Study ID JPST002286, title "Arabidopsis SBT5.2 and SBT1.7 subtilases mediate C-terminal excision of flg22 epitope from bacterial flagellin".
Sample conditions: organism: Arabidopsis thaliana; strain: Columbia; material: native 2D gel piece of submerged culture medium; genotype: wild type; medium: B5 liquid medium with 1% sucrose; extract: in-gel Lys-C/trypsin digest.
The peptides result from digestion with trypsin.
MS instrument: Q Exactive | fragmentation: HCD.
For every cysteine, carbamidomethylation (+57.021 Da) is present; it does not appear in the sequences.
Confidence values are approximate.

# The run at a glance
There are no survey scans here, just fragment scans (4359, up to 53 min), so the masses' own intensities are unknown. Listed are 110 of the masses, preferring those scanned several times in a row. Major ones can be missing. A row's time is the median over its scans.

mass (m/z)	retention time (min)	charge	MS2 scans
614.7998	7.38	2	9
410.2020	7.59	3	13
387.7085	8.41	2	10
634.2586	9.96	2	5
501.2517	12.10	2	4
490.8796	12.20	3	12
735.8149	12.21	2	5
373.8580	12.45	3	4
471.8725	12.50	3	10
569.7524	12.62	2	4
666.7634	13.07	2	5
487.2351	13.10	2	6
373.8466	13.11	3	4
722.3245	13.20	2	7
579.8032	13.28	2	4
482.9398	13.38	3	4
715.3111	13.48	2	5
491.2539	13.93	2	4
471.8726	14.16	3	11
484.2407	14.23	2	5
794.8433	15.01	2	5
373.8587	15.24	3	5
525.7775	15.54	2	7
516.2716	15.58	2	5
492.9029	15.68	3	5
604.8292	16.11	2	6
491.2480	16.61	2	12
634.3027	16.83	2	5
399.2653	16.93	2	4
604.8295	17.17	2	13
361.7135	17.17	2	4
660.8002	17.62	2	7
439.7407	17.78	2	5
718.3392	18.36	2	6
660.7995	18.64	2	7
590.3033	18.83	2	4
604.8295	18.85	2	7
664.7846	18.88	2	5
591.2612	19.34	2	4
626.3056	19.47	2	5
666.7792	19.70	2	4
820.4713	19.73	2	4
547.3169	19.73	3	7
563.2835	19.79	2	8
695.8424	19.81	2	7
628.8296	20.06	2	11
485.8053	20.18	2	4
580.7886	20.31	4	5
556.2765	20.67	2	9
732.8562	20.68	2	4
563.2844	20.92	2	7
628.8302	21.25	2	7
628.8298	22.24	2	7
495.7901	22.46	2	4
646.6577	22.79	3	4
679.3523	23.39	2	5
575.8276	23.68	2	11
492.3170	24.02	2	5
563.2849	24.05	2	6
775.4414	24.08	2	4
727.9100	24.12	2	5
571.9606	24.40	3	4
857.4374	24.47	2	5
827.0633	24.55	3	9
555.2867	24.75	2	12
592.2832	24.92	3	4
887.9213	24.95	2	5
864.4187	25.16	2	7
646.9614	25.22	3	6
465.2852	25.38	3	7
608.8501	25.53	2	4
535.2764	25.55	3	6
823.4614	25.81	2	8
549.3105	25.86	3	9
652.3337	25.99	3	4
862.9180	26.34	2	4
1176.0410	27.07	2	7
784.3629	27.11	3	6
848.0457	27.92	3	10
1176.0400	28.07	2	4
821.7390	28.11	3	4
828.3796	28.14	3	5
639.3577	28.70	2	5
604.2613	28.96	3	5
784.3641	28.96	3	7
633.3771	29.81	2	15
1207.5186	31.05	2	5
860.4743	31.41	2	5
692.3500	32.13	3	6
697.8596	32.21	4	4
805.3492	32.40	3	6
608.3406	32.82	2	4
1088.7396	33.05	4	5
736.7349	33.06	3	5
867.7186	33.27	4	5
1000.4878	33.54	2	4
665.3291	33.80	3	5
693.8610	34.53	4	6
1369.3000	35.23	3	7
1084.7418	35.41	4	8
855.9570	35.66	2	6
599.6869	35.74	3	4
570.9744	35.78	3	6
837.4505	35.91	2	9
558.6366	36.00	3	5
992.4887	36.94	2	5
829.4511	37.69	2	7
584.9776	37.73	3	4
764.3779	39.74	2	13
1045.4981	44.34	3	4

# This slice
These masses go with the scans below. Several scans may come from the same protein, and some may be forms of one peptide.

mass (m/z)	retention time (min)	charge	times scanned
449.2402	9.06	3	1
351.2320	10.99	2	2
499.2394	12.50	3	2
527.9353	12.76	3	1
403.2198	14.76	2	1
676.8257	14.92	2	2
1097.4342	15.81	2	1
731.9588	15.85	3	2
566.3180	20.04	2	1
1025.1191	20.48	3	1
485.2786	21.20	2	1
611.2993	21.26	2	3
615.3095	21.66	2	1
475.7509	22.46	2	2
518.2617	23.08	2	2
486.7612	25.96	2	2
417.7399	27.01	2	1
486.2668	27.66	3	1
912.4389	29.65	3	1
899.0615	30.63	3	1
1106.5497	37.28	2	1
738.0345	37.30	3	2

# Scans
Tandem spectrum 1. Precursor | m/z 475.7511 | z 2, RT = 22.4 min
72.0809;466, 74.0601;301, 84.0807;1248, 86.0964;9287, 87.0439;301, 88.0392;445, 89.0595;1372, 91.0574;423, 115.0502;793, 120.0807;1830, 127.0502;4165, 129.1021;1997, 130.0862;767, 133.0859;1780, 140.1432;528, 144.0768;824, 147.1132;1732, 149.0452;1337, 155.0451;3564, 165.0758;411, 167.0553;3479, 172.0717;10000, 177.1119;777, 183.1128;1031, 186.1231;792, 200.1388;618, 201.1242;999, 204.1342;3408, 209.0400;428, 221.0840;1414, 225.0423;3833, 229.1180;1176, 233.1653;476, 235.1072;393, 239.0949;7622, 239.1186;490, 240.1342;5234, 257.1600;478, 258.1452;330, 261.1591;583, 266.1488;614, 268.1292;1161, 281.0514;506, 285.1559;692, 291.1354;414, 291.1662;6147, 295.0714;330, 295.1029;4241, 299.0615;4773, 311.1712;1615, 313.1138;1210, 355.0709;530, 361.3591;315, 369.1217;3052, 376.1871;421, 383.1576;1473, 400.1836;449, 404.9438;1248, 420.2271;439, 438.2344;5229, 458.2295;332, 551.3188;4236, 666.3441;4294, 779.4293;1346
Assigned peaks:
  147.11 y1 +K
  204.13 y2 +G
  291.17 y3 +S
  438.23 y4 +F
  551.32 y5 +I
  666.34 y6 +D
  779.43 y7 +L
  172.07 b2 +GN
  285.16 b3 +L
  400.18 b4 +D
  129.10 y1-H2O
  130.09 y1-NH3
  186.12 y2-H2O
  420.23 y4-H2O
  155.05 b2-NH3
  268.13 b3-NH3
  383.16 b4-NH3
  144.08 a2
  257.16 a3
  201.12 LD-CO internal
  229.12 LD internal
  233.17 IF-CO internal
  235.11 FS internal
  261.16 IF internal
  376.19 DIF internal
  84.08 imm. K-NH3
  86.10 imm. L/I
  88.04 imm. D
  120.08 imm. F
Sequence: GNLDIFSGK, 0.99
Protein: PLAT domain-containing protein 2 (PLAT2, Q9SIE7, Arabidopsis thaliana)

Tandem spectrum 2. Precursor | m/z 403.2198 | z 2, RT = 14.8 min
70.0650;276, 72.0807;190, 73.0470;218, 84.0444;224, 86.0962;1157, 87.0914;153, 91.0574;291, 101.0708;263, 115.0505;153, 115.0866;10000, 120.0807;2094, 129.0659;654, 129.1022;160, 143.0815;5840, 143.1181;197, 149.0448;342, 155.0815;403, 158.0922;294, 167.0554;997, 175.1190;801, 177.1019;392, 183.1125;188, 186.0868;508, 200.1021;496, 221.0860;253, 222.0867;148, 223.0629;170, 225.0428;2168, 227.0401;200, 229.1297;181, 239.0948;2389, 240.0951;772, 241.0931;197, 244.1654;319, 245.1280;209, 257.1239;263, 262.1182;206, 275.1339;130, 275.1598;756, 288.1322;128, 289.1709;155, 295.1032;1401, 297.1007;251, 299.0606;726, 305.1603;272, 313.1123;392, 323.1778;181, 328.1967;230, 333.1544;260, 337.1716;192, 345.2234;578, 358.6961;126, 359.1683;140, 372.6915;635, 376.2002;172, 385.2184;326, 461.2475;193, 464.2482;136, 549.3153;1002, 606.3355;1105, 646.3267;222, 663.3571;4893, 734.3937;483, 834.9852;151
Assigned peaks:
  175.12 y1 +R
  345.22 y3 +GI
  549.32 y5 +FG
  275.16 y5++
  606.34 y6 +G
  663.36 y7 +G
  734.39 y8 +A
  143.08 b2 +AA
  200.10 b3 +G
  257.12 b4 +G
  158.09 y1-NH3
  328.20 y3-NH3
  385.22 y4-NH3
  646.33 y7-NH3
  115.09 a2
  229.13 a4
  101.07 AG-CO internal
  115.05 GG internal
  129.07 AG internal
  186.09 AGG internal
  262.12 GGF internal
  333.15 AGGF internal
  86.10 imm. L/I
  120.08 imm. F
Sequence: AAGGFGGIR, 0.99
Protein: hypothetical protein (AXX17_At1g70610, A0A178WJJ9, Arabidopsis thaliana)

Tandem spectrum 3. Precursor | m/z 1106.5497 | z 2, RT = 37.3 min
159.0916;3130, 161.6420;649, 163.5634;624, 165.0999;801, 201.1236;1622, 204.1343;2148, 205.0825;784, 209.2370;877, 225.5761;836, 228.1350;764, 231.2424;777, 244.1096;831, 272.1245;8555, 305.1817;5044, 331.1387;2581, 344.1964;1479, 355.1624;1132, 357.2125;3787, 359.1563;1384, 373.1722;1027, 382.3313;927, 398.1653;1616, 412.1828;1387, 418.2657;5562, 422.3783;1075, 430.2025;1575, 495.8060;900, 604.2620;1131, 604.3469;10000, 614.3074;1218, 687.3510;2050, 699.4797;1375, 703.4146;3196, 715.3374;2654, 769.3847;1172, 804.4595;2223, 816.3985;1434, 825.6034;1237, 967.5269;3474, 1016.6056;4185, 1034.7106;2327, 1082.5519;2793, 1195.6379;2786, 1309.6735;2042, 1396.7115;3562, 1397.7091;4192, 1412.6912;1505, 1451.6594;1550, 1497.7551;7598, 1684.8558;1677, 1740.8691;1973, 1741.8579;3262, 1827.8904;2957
Assigned peaks:
  204.13 y2 +GK
  305.18 y3 +T
  418.27 y4 +L
  604.35 y5 +W
  703.41 y6 +V
  804.46 y7 +T
  967.53 y8 +Y
  1082.55 y9 +D
  1195.64 y10 +L
  1309.67 y11 +N
  1396.71 y12 +S
  1497.76 y13 +T
  1740.87 y15 +GW
  1827.89 y16 +S
  272.12 b3 +VGD
  715.34 b7
  687.35 a7
  201.12 IS internal
  228.14 NL internal
  244.11 GW internal
  331.14 SGW internal
  373.17 GDIS internal
  159.09 imm. W
  1397.71 y12 13C
  1741.86 y15 13C
Sequence: VGDISGWTSNLDYTVWLTGK, 0.99
Protein: Uclacyanin-3 (UCC3, Q96316, Arabidopsis thaliana)

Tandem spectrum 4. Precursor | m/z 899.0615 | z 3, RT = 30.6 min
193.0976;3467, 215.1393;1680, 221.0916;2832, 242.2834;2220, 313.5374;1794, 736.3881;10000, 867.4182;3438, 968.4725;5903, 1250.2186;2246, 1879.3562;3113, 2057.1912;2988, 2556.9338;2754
Assigned peaks:
  736.39 y6
  867.42 y7 +M
  968.47 y8 +T
  221.09 b2 +GY
  193.10 a2
Sequence: GYLYDGDHCEFGVDVTMPSLYEK, 0.60; else other, 0.40
Protein: MATH domain-containing protein (At3g20370, A0A384KW99, Arabidopsis thaliana), if the peptide is right

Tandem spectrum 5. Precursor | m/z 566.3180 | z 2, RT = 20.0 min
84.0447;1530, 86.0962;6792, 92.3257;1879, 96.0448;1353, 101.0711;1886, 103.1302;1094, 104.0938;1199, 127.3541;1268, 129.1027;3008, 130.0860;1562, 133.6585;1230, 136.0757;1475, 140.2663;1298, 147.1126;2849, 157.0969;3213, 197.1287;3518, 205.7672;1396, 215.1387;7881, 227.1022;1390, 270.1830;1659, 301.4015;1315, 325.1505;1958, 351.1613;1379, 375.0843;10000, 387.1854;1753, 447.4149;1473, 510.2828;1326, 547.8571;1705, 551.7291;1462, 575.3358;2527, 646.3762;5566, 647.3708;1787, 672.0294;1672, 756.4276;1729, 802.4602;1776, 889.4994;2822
Assigned peaks:
  147.11 y1 +K
  575.34 y5
  646.38 y6 +A
  802.46 y8 +GV
  889.50 y9 +S
  387.19 b4
  129.10 y1-H2O
  130.09 y1-NH3
  215.14 a2
  84.04 imm. E-H2O
  86.10 imm. L/I
Sequence: ELSGVASVELK, 0.99
Protein: Probable alpha-mannosidase At5g13980 (At5g13980, Q8LPJ3, Arabidopsis thaliana)

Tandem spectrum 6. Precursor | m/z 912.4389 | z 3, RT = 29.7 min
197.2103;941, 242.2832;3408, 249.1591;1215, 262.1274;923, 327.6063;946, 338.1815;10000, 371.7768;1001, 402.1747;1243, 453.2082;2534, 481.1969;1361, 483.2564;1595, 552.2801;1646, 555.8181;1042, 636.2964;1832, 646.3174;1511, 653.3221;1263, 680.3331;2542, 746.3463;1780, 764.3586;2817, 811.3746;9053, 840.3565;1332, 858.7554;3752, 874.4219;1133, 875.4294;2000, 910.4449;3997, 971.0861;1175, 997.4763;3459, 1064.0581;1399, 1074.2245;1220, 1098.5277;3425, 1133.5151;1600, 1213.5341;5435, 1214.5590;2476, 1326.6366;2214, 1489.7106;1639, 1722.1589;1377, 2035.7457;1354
Assigned peaks:
  338.18 y2 +YR
  453.21 y3 +D
  552.28 y4 +V
  680.33 y5 +Q
  811.37 y6 +M
  910.44 y7 +V
  997.48 y8 +S
  1098.53 y9 +T
  1213.53 y10 +D
  1326.64 y11 +L
  1489.71 y12 +Y
  636.30 b6
  764.36 b7 +Q
  1133.52 b12
  746.35 b7-H2O
  483.26 PTGGGI internal
Sequence: SGSIQYQPTGGGIYLDTSVMQVDYR, 0.99
Protein: hypothetical protein (AXX17_At1g70610, A0A178WJJ9, Arabidopsis thaliana)

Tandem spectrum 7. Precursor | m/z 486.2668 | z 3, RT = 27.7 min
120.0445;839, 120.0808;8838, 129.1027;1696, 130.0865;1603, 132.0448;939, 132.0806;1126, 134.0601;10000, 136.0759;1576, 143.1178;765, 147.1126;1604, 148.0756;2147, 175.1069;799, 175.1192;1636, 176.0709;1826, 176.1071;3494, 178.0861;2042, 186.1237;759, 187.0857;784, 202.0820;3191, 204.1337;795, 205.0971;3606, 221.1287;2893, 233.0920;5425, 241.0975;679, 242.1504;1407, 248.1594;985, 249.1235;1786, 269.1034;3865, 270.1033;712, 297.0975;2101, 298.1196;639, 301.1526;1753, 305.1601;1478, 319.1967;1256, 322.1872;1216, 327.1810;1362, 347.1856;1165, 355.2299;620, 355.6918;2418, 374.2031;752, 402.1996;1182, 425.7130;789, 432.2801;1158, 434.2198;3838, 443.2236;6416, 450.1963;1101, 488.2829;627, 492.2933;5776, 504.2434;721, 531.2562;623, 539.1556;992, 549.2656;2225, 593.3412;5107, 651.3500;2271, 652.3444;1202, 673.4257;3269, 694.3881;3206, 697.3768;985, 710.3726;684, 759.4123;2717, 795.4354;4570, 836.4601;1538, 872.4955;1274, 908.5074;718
Assigned peaks:
  175.12 y1 +R
  322.19 y2 +F
  492.29 y4 +GI
  593.34 y5 +T
  694.39 y6 +T
  795.44 y7 +T
  249.12 b2 +FT
  450.20 b4 +SN
  549.27 b5 +V
  305.16 y2-NH3
  531.26 b5-H2O
  221.13 a2
  301.15 SNV internal
  402.20 TSNV internal
  120.08 imm. F
Sequence: FTSNVLTTTGIFR, 0.99
Protein: hypothetical protein (AXX17_At1g70610, A0A178WJJ9, Arabidopsis thaliana)

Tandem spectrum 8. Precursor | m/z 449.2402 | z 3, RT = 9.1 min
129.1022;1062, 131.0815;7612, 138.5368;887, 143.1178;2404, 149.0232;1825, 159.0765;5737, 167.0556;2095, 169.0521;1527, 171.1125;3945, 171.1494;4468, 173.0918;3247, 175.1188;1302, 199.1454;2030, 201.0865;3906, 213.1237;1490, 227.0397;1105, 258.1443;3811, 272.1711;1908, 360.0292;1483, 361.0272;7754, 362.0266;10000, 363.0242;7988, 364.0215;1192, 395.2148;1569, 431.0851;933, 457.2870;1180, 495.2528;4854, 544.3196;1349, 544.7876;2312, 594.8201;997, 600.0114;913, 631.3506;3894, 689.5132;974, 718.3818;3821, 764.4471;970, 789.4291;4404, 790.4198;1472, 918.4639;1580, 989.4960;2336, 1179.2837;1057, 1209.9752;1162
Assigned peaks:
  175.12 y1 +R
  272.17 y2 +P
  457.29 y4 +GK
  544.32 y5 +S
  631.35 y6 +S
  718.38 y7 +S
  395.21 y8++ +A
  918.46 y9 +E
  989.50 y10 +A
  495.25 y10++
  544.79 y11++ +V
  159.08 b2 +SA
  258.14 b3 +V
  131.08 a2
  143.12 AV-CO internal
  171.11 AV internal
  171.15 VV-CO internal
  173.09 AE-CO internal
  199.15 VV internal
  201.09 AE internal
Sequence: SAVVAEASSSGKPR, 0.99
Protein: Class V chitinase (ChiC, O81862, Arabidopsis thaliana)

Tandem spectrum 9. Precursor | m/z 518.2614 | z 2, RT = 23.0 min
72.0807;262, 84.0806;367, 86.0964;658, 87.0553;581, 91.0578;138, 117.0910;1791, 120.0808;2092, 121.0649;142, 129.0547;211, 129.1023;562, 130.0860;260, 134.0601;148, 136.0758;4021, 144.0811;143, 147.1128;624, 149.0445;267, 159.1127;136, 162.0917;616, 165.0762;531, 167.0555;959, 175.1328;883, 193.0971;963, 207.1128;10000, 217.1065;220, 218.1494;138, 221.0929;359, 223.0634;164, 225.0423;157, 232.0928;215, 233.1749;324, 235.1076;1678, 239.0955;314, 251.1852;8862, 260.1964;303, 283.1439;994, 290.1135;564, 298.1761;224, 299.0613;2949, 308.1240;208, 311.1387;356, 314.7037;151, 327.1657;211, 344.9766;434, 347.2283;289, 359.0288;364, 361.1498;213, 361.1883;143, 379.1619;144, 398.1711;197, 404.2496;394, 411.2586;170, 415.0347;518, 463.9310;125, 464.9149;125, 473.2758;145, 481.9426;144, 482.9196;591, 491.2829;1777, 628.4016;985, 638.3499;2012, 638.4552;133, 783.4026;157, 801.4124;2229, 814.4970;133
Assigned peaks:
  147.11 y1 +K
  260.20 y2 +L
  347.23 y3 +S
  404.25 y4 +G
  491.28 y5 +S
  638.35 y6 +F
  801.41 y7 +Y
  235.11 b2 +SF
  398.17 b3 +Y
  129.10 y1-H2O
  130.09 y1-NH3
  473.28 y5-H2O
  783.40 y7-H2O
  207.11 a2
  232.09 SGS internal
  283.14 FY-CO internal
  311.14 FY internal
  379.16 FSGS internal
  84.08 imm. K-NH3
  86.10 imm. L/I
  120.08 imm. F
  136.08 imm. Y
Sequence: SFYFSGSLK, 0.99
Protein: Aspartyl protease AED3 (AED3, O04496, Arabidopsis thaliana)

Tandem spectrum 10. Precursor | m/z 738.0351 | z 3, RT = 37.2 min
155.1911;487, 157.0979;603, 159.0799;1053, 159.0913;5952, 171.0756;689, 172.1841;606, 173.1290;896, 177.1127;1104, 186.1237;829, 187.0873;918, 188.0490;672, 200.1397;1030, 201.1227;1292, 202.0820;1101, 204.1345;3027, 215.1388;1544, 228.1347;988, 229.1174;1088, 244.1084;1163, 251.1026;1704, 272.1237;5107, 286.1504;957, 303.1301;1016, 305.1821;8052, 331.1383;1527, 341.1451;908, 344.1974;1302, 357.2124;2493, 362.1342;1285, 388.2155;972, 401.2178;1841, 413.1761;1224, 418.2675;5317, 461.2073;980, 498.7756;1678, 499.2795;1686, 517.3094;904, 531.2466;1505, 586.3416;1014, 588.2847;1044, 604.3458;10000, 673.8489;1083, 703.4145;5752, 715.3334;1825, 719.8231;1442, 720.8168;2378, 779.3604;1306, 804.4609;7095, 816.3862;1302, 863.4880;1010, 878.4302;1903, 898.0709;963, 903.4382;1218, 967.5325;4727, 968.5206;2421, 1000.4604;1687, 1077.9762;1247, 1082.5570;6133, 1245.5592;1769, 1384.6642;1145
The same neutral mass as scan 3, at another charge and at about the same time. Shared peaks include that scan's y2, y3, y4, y5, y6, y7, y8 and y9.
Assigned peaks:
  204.13 y2 +GK
  305.18 y3 +T
  418.27 y4 +L
  604.35 y5 +W
  703.41 y6 +V
  804.46 y7 +T
  967.53 y8 +Y
  1082.56 y9 +D
  157.10 b2 +VG
  272.12 b3 +D
  715.33 b7
  816.39 b8 +T
  903.44 b9 +S
  1245.56 b12 +NLD
  186.12 y2-H2O
  201.12 y4-NH3++
  586.34 y5-H2O
  200.14 NL-CO internal
  202.08 SN internal
  215.14 LT internal
  228.13 NL internal
  229.12 DI internal
  244.11 GW internal
  303.13 TSN internal
  331.14 SGW internal
  401.22 WLT internal
  159.09 imm. W
Sequence: VGDISGWTSNLDYTVWLTGK, 0.99
Protein: Uclacyanin-3 (UCC3, Q96316, Arabidopsis thaliana)

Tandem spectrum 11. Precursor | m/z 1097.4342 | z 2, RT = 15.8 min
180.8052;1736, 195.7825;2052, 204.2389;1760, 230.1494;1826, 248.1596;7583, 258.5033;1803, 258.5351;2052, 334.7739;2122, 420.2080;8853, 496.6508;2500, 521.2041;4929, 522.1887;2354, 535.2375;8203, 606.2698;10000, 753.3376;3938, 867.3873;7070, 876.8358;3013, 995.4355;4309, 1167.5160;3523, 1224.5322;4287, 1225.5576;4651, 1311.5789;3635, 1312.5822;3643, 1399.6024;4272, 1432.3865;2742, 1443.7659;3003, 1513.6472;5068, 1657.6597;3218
Assigned peaks:
  248.16 y2 +TK
  420.21 y4 +GD
  535.24 y5 +D
  606.27 y6 +A
  753.34 y7 +F
  867.39 y8 +N
  995.44 y9 +Q
  1167.52 y11 +AT
  1224.53 y12 +G
  1311.58 y13 +S
  1513.65 y15 +DS
  521.20 b5
  230.15 y2-H2O
  1312.58 y13 13C
Sequence: AGYDNCDSSGATQNFADGDTK, 0.99
Protein: Uclacyanin-3 (UCC3, Q96316, Arabidopsis thaliana)

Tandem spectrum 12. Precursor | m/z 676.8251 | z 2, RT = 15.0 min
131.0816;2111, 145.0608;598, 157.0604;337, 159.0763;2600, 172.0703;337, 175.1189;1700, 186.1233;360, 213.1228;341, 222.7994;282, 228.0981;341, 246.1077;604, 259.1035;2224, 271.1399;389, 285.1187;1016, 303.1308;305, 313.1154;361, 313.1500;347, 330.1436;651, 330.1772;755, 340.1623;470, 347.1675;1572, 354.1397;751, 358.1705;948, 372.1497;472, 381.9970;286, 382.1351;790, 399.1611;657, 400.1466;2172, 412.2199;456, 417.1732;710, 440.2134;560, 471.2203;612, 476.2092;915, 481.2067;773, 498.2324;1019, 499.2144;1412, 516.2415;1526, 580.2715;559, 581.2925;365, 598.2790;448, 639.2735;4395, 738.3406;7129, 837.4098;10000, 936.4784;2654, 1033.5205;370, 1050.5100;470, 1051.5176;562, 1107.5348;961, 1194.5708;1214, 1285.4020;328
Assigned peaks:
  175.12 y1 +R
  347.17 y3 +GD
  476.21 y4 +E
  639.27 y5 +Y
  738.34 y6 +V
  837.41 y7 +V
  936.48 y8 +V
  1107.53 y10 +GN
  1194.57 y11 +S
  159.08 b2 +SA
  246.11 b3 +S
  303.13 b4 +G
  417.17 b5 +N
  516.24 b6 +V
  330.14 y3-NH3
  228.10 b3-H2O
  285.12 b4-H2O
  399.16 b5-H2O
  400.15 b5-NH3
  498.23 b6-H2O
  499.21 b6-NH3
  598.28 b7-NH3
  131.08 a2
  145.06 SG internal
  172.07 GN internal
  259.10 SGN internal
  271.14 GNV internal
  358.17 SGNV internal
Sequence: SASGNVVVYEGDR, 0.99
Protein: Protein disulfide isomerase-like 1-1 (PDIL1-1, Q9XI01, Arabidopsis thaliana) (or a close relative)

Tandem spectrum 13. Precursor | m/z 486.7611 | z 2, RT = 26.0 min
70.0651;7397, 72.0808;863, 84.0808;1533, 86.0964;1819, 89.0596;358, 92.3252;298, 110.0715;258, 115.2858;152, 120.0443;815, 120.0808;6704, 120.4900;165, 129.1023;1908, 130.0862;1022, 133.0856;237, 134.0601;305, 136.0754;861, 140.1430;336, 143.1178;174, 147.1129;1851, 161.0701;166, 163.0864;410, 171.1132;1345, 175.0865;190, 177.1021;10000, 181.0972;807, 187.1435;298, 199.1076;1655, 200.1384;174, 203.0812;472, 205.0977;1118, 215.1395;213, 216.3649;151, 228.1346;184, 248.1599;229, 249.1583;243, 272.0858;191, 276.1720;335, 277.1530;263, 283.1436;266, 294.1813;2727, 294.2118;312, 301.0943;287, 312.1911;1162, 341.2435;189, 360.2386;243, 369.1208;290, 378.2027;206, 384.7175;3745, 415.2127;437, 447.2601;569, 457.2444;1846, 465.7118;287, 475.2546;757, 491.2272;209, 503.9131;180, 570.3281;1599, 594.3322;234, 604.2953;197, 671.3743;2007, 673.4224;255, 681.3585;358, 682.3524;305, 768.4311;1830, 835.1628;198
Assigned peaks:
  147.11 y1 +K
  294.18 y2 +F
  457.24 y3 +Y
  570.33 y4 +I
  671.37 y5 +T
  768.43 y6 +P
  384.72 y6++
  205.10 b2 +GF
  129.10 y1-H2O
  130.09 y1-NH3
  276.17 y2-H2O
  277.15 y2-NH3
  177.10 a2
  171.11 PT-CO internal
  181.10 PT-H2O internal
  187.14 TI-CO internal
  199.11 PT internal
  215.14 TI internal
  312.19 PTI internal
  378.20 TIY internal
  475.25 PTIY internal
  70.07 imm. P
  84.08 imm. K-NH3
  86.10 imm. L/I
  120.08 imm. F
  136.08 imm. Y
Sequence: GFPTIYFK, 0.95
Protein: Protein disulfide isomerase-like 1-1 (PDIL1-1, Q9XI01, Arabidopsis thaliana)

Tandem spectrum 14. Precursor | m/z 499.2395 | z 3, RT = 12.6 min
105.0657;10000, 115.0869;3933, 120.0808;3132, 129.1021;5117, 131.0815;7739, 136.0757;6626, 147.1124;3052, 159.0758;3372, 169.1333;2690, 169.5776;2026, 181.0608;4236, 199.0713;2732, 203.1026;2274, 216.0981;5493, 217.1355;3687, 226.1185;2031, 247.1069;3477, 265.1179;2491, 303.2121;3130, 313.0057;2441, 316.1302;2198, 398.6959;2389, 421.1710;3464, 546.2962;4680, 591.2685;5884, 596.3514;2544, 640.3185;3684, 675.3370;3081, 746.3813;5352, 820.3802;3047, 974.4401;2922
Assigned peaks: none made
Sequence: no reliable match

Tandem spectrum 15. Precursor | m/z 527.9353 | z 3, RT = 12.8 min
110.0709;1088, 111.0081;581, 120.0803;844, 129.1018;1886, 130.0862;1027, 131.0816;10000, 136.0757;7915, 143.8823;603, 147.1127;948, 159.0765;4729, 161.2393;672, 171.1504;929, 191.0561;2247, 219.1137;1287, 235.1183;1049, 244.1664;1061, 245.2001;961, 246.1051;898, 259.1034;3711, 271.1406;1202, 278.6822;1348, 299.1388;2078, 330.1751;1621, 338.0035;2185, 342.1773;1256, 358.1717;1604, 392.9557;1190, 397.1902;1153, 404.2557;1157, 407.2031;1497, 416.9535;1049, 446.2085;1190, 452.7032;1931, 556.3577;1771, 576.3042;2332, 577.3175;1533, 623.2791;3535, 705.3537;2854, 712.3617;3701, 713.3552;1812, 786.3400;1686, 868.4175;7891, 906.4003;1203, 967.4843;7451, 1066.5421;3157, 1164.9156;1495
Against scan 12, the neutral mass is about 229.15 Da heavier. The peaks in common include that scan's b2 and b3. Moved by the same mass: that scan's y3 to 576.30 (y5 here), y4 to 705.35 (y6 here), y5 to 868.42 (y7 here), y6 to 967.48 (y8 here), y7 to 1066.54 (y9 here).
Assigned peaks:
  147.11 y1 +K
  404.26 y3 +RT
  576.30 y5 +GD
  705.35 y6 +E
  868.42 y7 +Y
  967.48 y8 +V
  1066.54 y9 +V
  712.36 y13++
  159.08 b2 +SA
  246.11 b3 +S
  129.10 y1-H2O
  130.09 y1-NH3
  131.08 a2
  259.10 SGN internal
  271.14 GNV internal
  358.17 SGNV internal
  136.08 imm. Y
Sequence: SASGNVVVYEGDRTK, 0.99
Protein: Protein disulfide isomerase-like 1-1 (PDIL1-1, Q9XI01, Arabidopsis thaliana) (or a close relative)

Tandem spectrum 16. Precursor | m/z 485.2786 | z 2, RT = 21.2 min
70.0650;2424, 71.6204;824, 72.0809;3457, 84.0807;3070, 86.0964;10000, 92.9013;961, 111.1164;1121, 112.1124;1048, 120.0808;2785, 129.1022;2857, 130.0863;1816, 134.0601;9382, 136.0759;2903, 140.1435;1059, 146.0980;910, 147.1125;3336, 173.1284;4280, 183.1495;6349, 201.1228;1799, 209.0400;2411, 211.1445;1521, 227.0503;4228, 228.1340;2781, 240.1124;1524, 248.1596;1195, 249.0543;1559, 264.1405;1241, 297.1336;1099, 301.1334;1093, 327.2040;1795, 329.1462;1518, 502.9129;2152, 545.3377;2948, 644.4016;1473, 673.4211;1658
Assigned peaks: none made
Sequence: unknown

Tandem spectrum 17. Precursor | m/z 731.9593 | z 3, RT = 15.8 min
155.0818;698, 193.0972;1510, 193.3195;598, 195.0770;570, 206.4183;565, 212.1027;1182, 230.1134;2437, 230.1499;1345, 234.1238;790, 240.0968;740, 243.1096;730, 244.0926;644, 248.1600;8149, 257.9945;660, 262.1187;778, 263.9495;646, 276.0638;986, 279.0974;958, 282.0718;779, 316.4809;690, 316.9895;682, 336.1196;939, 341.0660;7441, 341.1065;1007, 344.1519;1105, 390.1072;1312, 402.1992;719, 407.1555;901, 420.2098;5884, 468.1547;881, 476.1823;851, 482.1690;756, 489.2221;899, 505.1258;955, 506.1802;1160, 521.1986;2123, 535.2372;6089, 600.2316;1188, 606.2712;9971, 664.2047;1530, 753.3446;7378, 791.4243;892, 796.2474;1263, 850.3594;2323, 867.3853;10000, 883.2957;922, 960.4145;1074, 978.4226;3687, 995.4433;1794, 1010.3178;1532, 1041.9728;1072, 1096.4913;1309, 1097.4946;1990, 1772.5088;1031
Same neutral mass as scan 11, in a different charge state and at about the same time. Shared peaks include scan 11's b5, y2, y4, y5, y6, y7, y8 and y9.
Assigned peaks:
  248.16 y2 +TK
  420.21 y4 +GD
  535.24 y5 +D
  606.27 y6 +A
  753.34 y7 +F
  867.39 y8 +N
  995.44 y9 +Q
  1096.49 y10 +T
  407.16 b4
  521.20 b5 +N
  796.25 b7 +CD
  883.30 b8 +S
  230.15 y2-H2O
  402.20 y4-H2O
  850.36 y8-NH3
  978.42 y9-NH3
  489.22 y9-H2O++
  664.20 b6-NH3
  1010.32 b10-NH3
  212.10 TQ-H2O internal
  230.11 TQ internal
  234.12 NF-CO internal
  243.11 QN internal
  244.09 ADG internal
  262.12 NF internal
  276.06 CD internal
  279.10 YD internal
  336.12 GYD internal
  390.11 DNC internal
Sequence: AGYDNCDSSGATQNFADGDTK, 0.99
Protein: Uclacyanin-3 (UCC3, Q96316, Arabidopsis thaliana)

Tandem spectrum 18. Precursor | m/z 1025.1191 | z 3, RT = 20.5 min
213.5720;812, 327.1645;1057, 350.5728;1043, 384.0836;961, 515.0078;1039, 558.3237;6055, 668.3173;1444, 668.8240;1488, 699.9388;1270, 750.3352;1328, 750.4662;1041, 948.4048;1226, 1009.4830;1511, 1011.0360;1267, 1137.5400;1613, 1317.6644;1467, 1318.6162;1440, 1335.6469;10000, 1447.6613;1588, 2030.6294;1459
Assigned peaks:
  558.32 y5
  1009.48 y8 +CYQ
  1137.54 y10 +GA
  1335.65 y12 +PT
  668.32 y12++
  1318.62 y12-NH3
  668.82 y12++ 13C
Sequence: AIDYACGNGADCTQIQPTGACYQPNTVK, 0.60; else other, 0.40
Protein: PLASMODESMATA CALLOSE-BINDING PROTEIN 4 (PDCB4, Q93V72, Arabidopsis thaliana), if the peptide is right

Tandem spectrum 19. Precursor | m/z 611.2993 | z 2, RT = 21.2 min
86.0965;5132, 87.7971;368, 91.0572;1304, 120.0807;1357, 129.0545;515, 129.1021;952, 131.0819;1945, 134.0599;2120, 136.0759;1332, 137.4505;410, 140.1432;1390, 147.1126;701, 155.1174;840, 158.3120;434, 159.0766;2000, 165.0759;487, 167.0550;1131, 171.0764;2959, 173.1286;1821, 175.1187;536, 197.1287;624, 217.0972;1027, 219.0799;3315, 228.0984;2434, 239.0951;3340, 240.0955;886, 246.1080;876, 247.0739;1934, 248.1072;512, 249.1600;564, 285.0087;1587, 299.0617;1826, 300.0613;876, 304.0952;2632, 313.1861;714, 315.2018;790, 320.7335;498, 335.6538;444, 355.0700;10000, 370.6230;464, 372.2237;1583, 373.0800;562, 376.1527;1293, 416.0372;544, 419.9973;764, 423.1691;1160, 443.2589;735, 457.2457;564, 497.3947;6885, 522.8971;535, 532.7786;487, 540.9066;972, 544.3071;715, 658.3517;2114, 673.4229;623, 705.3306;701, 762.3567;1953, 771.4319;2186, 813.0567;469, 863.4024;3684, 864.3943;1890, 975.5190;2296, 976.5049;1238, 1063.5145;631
Assigned peaks:
  147.11 y1 +K
  315.20 y3 +PA
  372.22 y4 +G
  443.26 y5 +A
  544.31 y6 +T
  658.35 y7 +N
  771.43 y8 +I
  975.52 y10 +GF
  247.07 b2 +DM
  304.10 b3 +G
  129.10 y1-H2O
  219.08 a2
  86.10 imm. L/I
  120.08 imm. F
Sequence: DMGFINTAGPAK, 0.99
Protein: Probable pectinesterase/pectinesterase inhibitor 46 (PME46, Q9FF78, Arabidopsis thaliana)
Probably co-isolated: SASITGGYFYR, charge 2, m/z 611.30; its peaks: b2 159.08, y1 175.12, b3 246.11, y5 705.33, y6 762.36, y7 863.40, y9 1063.51

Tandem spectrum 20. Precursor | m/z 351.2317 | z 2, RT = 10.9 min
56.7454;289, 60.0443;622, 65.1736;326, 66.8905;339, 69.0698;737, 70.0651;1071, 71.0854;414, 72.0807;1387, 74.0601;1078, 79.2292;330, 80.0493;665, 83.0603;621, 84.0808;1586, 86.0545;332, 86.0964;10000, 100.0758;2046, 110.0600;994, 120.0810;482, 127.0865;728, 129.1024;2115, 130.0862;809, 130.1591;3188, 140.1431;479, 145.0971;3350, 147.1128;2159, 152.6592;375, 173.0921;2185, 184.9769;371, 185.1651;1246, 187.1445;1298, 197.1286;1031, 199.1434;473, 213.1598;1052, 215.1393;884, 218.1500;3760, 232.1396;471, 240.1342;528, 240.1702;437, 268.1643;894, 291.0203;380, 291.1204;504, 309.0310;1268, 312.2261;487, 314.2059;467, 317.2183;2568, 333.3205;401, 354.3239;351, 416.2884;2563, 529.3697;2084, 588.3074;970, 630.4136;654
Assigned peaks:
  147.11 y1 +K
  218.15 y2 +A
  317.22 y3 +V
  416.29 y4 +V
  529.37 y5 +I
  630.41 y6 +T
  173.09 b2 +AT
  129.10 y1-H2O
  130.09 y1-NH3
  268.16 b3-H2O
  145.10 a2
  185.17 IV-CO internal
  187.14 TI-CO internal
  197.13 TI-H2O internal
  199.14 VV internal
  213.16 IV internal
  215.14 TI internal
  312.23 IVV internal
  314.21 TIV internal
  72.08 imm. V
  74.06 imm. T
  84.08 imm. K-NH3
  86.10 imm. L/I
Sequence: ATIVVAK, 0.99
Protein: Probable pectinesterase/pectinesterase inhibitor 46 (PME46, Q9FF78, Arabidopsis thaliana)

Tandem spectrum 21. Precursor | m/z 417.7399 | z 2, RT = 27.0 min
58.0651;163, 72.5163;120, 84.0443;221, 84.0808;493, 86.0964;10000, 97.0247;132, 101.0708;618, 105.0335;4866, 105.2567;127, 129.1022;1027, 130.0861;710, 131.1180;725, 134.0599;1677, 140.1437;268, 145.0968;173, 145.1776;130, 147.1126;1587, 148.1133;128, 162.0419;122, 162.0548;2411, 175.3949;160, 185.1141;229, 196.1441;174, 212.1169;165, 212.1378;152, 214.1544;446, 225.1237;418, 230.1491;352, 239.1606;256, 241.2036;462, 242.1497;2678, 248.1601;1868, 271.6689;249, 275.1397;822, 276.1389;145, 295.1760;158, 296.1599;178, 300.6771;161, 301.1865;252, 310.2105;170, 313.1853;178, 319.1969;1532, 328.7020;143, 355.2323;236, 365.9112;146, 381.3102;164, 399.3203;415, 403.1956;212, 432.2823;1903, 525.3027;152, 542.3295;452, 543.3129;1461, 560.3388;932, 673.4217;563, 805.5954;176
Assigned peaks: none made
Sequence: none found

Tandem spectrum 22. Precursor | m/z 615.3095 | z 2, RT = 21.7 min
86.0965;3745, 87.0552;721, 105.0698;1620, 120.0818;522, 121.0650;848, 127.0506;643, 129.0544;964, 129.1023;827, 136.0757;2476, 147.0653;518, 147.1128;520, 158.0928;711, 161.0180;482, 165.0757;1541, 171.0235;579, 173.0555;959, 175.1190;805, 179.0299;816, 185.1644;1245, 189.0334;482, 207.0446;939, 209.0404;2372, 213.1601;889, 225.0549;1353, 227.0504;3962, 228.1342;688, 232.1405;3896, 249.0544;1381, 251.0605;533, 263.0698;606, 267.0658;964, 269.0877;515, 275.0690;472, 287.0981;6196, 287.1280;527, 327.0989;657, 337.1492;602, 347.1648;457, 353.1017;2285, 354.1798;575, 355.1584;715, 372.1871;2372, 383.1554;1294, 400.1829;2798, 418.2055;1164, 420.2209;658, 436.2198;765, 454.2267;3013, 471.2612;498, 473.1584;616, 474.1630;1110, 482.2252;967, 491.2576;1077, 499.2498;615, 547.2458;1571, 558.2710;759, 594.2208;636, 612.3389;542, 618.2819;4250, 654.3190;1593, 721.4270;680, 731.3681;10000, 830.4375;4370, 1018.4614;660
Assigned peaks: none made
Sequence: no confident match

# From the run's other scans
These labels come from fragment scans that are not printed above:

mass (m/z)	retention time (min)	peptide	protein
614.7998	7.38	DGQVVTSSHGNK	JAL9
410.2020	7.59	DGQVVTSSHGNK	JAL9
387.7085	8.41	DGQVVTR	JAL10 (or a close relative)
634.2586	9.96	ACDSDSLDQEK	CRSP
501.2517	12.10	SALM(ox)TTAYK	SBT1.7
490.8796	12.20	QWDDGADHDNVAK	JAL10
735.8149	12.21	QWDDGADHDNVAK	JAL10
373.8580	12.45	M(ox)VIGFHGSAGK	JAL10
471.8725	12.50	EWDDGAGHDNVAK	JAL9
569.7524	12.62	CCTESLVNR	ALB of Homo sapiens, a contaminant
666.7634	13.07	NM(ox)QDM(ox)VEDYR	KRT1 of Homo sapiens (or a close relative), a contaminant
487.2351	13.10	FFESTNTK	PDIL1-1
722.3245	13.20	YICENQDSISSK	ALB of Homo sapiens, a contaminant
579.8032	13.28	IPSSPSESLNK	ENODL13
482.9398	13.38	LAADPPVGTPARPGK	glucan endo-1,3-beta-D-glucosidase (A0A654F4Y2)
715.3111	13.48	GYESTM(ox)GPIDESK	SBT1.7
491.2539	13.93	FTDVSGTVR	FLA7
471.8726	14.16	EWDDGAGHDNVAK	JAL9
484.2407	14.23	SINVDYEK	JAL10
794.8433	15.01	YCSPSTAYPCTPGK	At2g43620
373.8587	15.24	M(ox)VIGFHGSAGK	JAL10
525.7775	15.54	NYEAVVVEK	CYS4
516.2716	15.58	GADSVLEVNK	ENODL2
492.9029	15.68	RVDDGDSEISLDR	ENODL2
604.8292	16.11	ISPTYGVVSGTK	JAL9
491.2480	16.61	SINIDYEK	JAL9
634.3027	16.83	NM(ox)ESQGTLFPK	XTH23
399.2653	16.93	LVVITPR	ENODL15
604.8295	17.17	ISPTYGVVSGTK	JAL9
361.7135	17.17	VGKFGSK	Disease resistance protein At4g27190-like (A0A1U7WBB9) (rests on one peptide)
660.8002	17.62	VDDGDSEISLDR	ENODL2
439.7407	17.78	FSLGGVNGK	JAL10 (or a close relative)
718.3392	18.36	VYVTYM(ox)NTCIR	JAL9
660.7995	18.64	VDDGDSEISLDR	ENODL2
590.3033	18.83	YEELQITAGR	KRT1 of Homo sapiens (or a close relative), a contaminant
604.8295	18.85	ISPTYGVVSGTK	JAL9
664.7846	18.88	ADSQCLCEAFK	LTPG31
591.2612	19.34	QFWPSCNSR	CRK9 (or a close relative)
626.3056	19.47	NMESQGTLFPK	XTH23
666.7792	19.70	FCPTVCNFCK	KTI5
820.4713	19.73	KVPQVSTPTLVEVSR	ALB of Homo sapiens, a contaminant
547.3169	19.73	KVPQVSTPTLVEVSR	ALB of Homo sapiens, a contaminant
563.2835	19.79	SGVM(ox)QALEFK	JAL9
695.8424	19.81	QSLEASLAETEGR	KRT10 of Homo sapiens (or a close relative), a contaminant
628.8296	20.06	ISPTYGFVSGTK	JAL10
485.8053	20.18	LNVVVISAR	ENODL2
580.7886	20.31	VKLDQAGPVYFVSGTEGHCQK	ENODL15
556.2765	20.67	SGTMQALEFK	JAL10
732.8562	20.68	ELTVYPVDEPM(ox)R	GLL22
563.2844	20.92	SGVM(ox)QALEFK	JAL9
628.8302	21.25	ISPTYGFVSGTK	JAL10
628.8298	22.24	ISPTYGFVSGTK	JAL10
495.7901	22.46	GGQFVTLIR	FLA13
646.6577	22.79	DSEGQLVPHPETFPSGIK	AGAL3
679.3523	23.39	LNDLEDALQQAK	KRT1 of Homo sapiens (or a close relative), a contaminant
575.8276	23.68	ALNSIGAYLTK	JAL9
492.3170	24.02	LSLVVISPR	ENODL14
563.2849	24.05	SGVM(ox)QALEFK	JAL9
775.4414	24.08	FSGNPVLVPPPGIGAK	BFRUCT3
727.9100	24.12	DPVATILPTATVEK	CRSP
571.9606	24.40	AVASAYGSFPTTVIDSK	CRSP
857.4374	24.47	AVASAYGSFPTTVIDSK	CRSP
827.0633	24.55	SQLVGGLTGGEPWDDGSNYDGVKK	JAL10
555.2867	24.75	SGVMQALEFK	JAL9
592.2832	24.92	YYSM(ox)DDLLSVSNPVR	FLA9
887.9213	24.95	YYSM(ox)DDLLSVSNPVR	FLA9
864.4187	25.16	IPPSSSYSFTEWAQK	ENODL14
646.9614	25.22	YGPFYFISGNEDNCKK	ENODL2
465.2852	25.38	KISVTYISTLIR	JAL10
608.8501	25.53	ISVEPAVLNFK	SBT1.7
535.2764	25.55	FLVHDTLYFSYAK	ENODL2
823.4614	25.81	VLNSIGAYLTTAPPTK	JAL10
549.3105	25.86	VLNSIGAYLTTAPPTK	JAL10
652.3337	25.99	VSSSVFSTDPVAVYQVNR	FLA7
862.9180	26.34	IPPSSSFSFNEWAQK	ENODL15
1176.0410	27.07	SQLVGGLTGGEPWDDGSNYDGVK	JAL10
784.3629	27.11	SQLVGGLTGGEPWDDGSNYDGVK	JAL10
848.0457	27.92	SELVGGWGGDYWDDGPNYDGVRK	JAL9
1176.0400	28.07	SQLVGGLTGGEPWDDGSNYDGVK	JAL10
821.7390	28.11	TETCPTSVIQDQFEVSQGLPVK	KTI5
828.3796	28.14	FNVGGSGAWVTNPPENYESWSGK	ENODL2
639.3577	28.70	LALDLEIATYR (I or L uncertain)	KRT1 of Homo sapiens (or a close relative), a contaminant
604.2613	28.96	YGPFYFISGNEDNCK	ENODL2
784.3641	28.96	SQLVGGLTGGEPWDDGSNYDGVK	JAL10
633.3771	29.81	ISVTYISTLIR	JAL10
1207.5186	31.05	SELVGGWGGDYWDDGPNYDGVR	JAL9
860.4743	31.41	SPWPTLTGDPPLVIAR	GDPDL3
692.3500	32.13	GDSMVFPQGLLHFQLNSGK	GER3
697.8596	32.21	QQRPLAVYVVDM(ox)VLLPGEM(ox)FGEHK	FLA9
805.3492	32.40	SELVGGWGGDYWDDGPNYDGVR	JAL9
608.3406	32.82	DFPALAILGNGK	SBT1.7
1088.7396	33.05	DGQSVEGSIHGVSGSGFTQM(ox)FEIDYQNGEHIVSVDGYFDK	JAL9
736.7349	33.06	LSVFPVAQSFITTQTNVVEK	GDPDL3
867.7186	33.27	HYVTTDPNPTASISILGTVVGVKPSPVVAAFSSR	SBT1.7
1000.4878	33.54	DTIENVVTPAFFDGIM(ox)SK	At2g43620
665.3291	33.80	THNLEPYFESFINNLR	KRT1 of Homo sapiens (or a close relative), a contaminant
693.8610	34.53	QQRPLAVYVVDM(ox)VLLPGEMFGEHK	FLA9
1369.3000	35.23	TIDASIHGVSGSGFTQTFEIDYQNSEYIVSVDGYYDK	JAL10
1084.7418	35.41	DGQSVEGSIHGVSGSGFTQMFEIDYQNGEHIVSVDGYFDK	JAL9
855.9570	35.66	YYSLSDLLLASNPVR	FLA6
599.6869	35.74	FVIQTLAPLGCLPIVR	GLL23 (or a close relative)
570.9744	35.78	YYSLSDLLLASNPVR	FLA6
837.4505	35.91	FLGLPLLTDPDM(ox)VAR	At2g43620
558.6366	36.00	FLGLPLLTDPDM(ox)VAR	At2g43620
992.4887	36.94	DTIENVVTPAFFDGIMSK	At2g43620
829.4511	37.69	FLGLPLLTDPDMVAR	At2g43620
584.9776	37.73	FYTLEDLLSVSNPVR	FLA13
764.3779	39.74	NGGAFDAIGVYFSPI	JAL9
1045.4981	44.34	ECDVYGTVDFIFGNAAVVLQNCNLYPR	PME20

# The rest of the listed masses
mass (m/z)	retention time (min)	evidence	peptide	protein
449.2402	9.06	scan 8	SAVVAEASSSGKPR	ChiC
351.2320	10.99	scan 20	ATIVVAK	PME46
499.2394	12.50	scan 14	unassigned	-
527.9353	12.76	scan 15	SASGNVVVYEGDRTK	PDIL1-1 (or a close relative)
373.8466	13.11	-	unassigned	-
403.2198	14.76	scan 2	AAGGFGGIR	hypothetical protein (A0A178WJJ9)
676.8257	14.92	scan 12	SASGNVVVYEGDR	PDIL1-1 (or a close relative)
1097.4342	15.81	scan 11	AGYDNCDSSGATQNFADGDTK	UCC3
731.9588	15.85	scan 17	AGYDNCDSSGATQNFADGDTK	UCC3
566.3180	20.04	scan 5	ELSGVASVELK	At5g13980
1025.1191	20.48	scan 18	AIDYACGNGADCTQIQPTGACYQPNTVK (uncertain)	PDCB4, if the peptide is right
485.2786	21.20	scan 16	unassigned	-
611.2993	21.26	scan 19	DMGFINTAGPAK	PME46
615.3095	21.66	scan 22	unassigned	-
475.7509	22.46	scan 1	GNLDIFSGK	PLAT2
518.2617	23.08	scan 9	SFYFSGSLK	AED3
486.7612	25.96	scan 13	GFPTIYFK	PDIL1-1
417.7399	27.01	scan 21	unassigned	-
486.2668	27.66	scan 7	FTSNVLTTTGIFR	hypothetical protein (A0A178WJJ9)
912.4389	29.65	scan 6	SGSIQYQPTGGGIYLDTSVMQVDYR	hypothetical protein (A0A178WJJ9)
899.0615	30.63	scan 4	GYLYDGDHCEFGVDVTMPSLYEK (uncertain)	MATH domain-containing protein (A0A384KW99), if the peptide is right
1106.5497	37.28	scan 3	VGDISGWTSNLDYTVWLTGK	UCC3
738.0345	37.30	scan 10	VGDISGWTSNLDYTVWLTGK	UCC3

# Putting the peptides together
- Scans 2, 6 and 7: 3 peptides of hypothetical protein (AXX17_At1g70610, A0A178WJJ9, Arabidopsis thaliana). These scans cover residues 135-143, 280-292 and 393-417 of its 541 residues.
- Scans 3, 10, 11 and 17: 2 peptides of Uclacyanin-3 (UCC3, Q96316, Arabidopsis thaliana). These scans cover residues 26-45 and 69-89 of its 222 residues.
- Scans 12, 13 and 15: 3 peptides of Protein disulfide isomerase-like 1-1 (PDIL1-1, Q9XI01, Arabidopsis thaliana). These scans cover residues 448-470 of its 501 residues. 2 of the peptides could also come from a close relative.
- Scans 19 and 20: 2 peptides of Probable pectinesterase/pectinesterase inhibitor 46 (PME46, Q9FF78, Arabidopsis thaliana). These scans cover residues 256-262 and 349-360 of its 564 residues.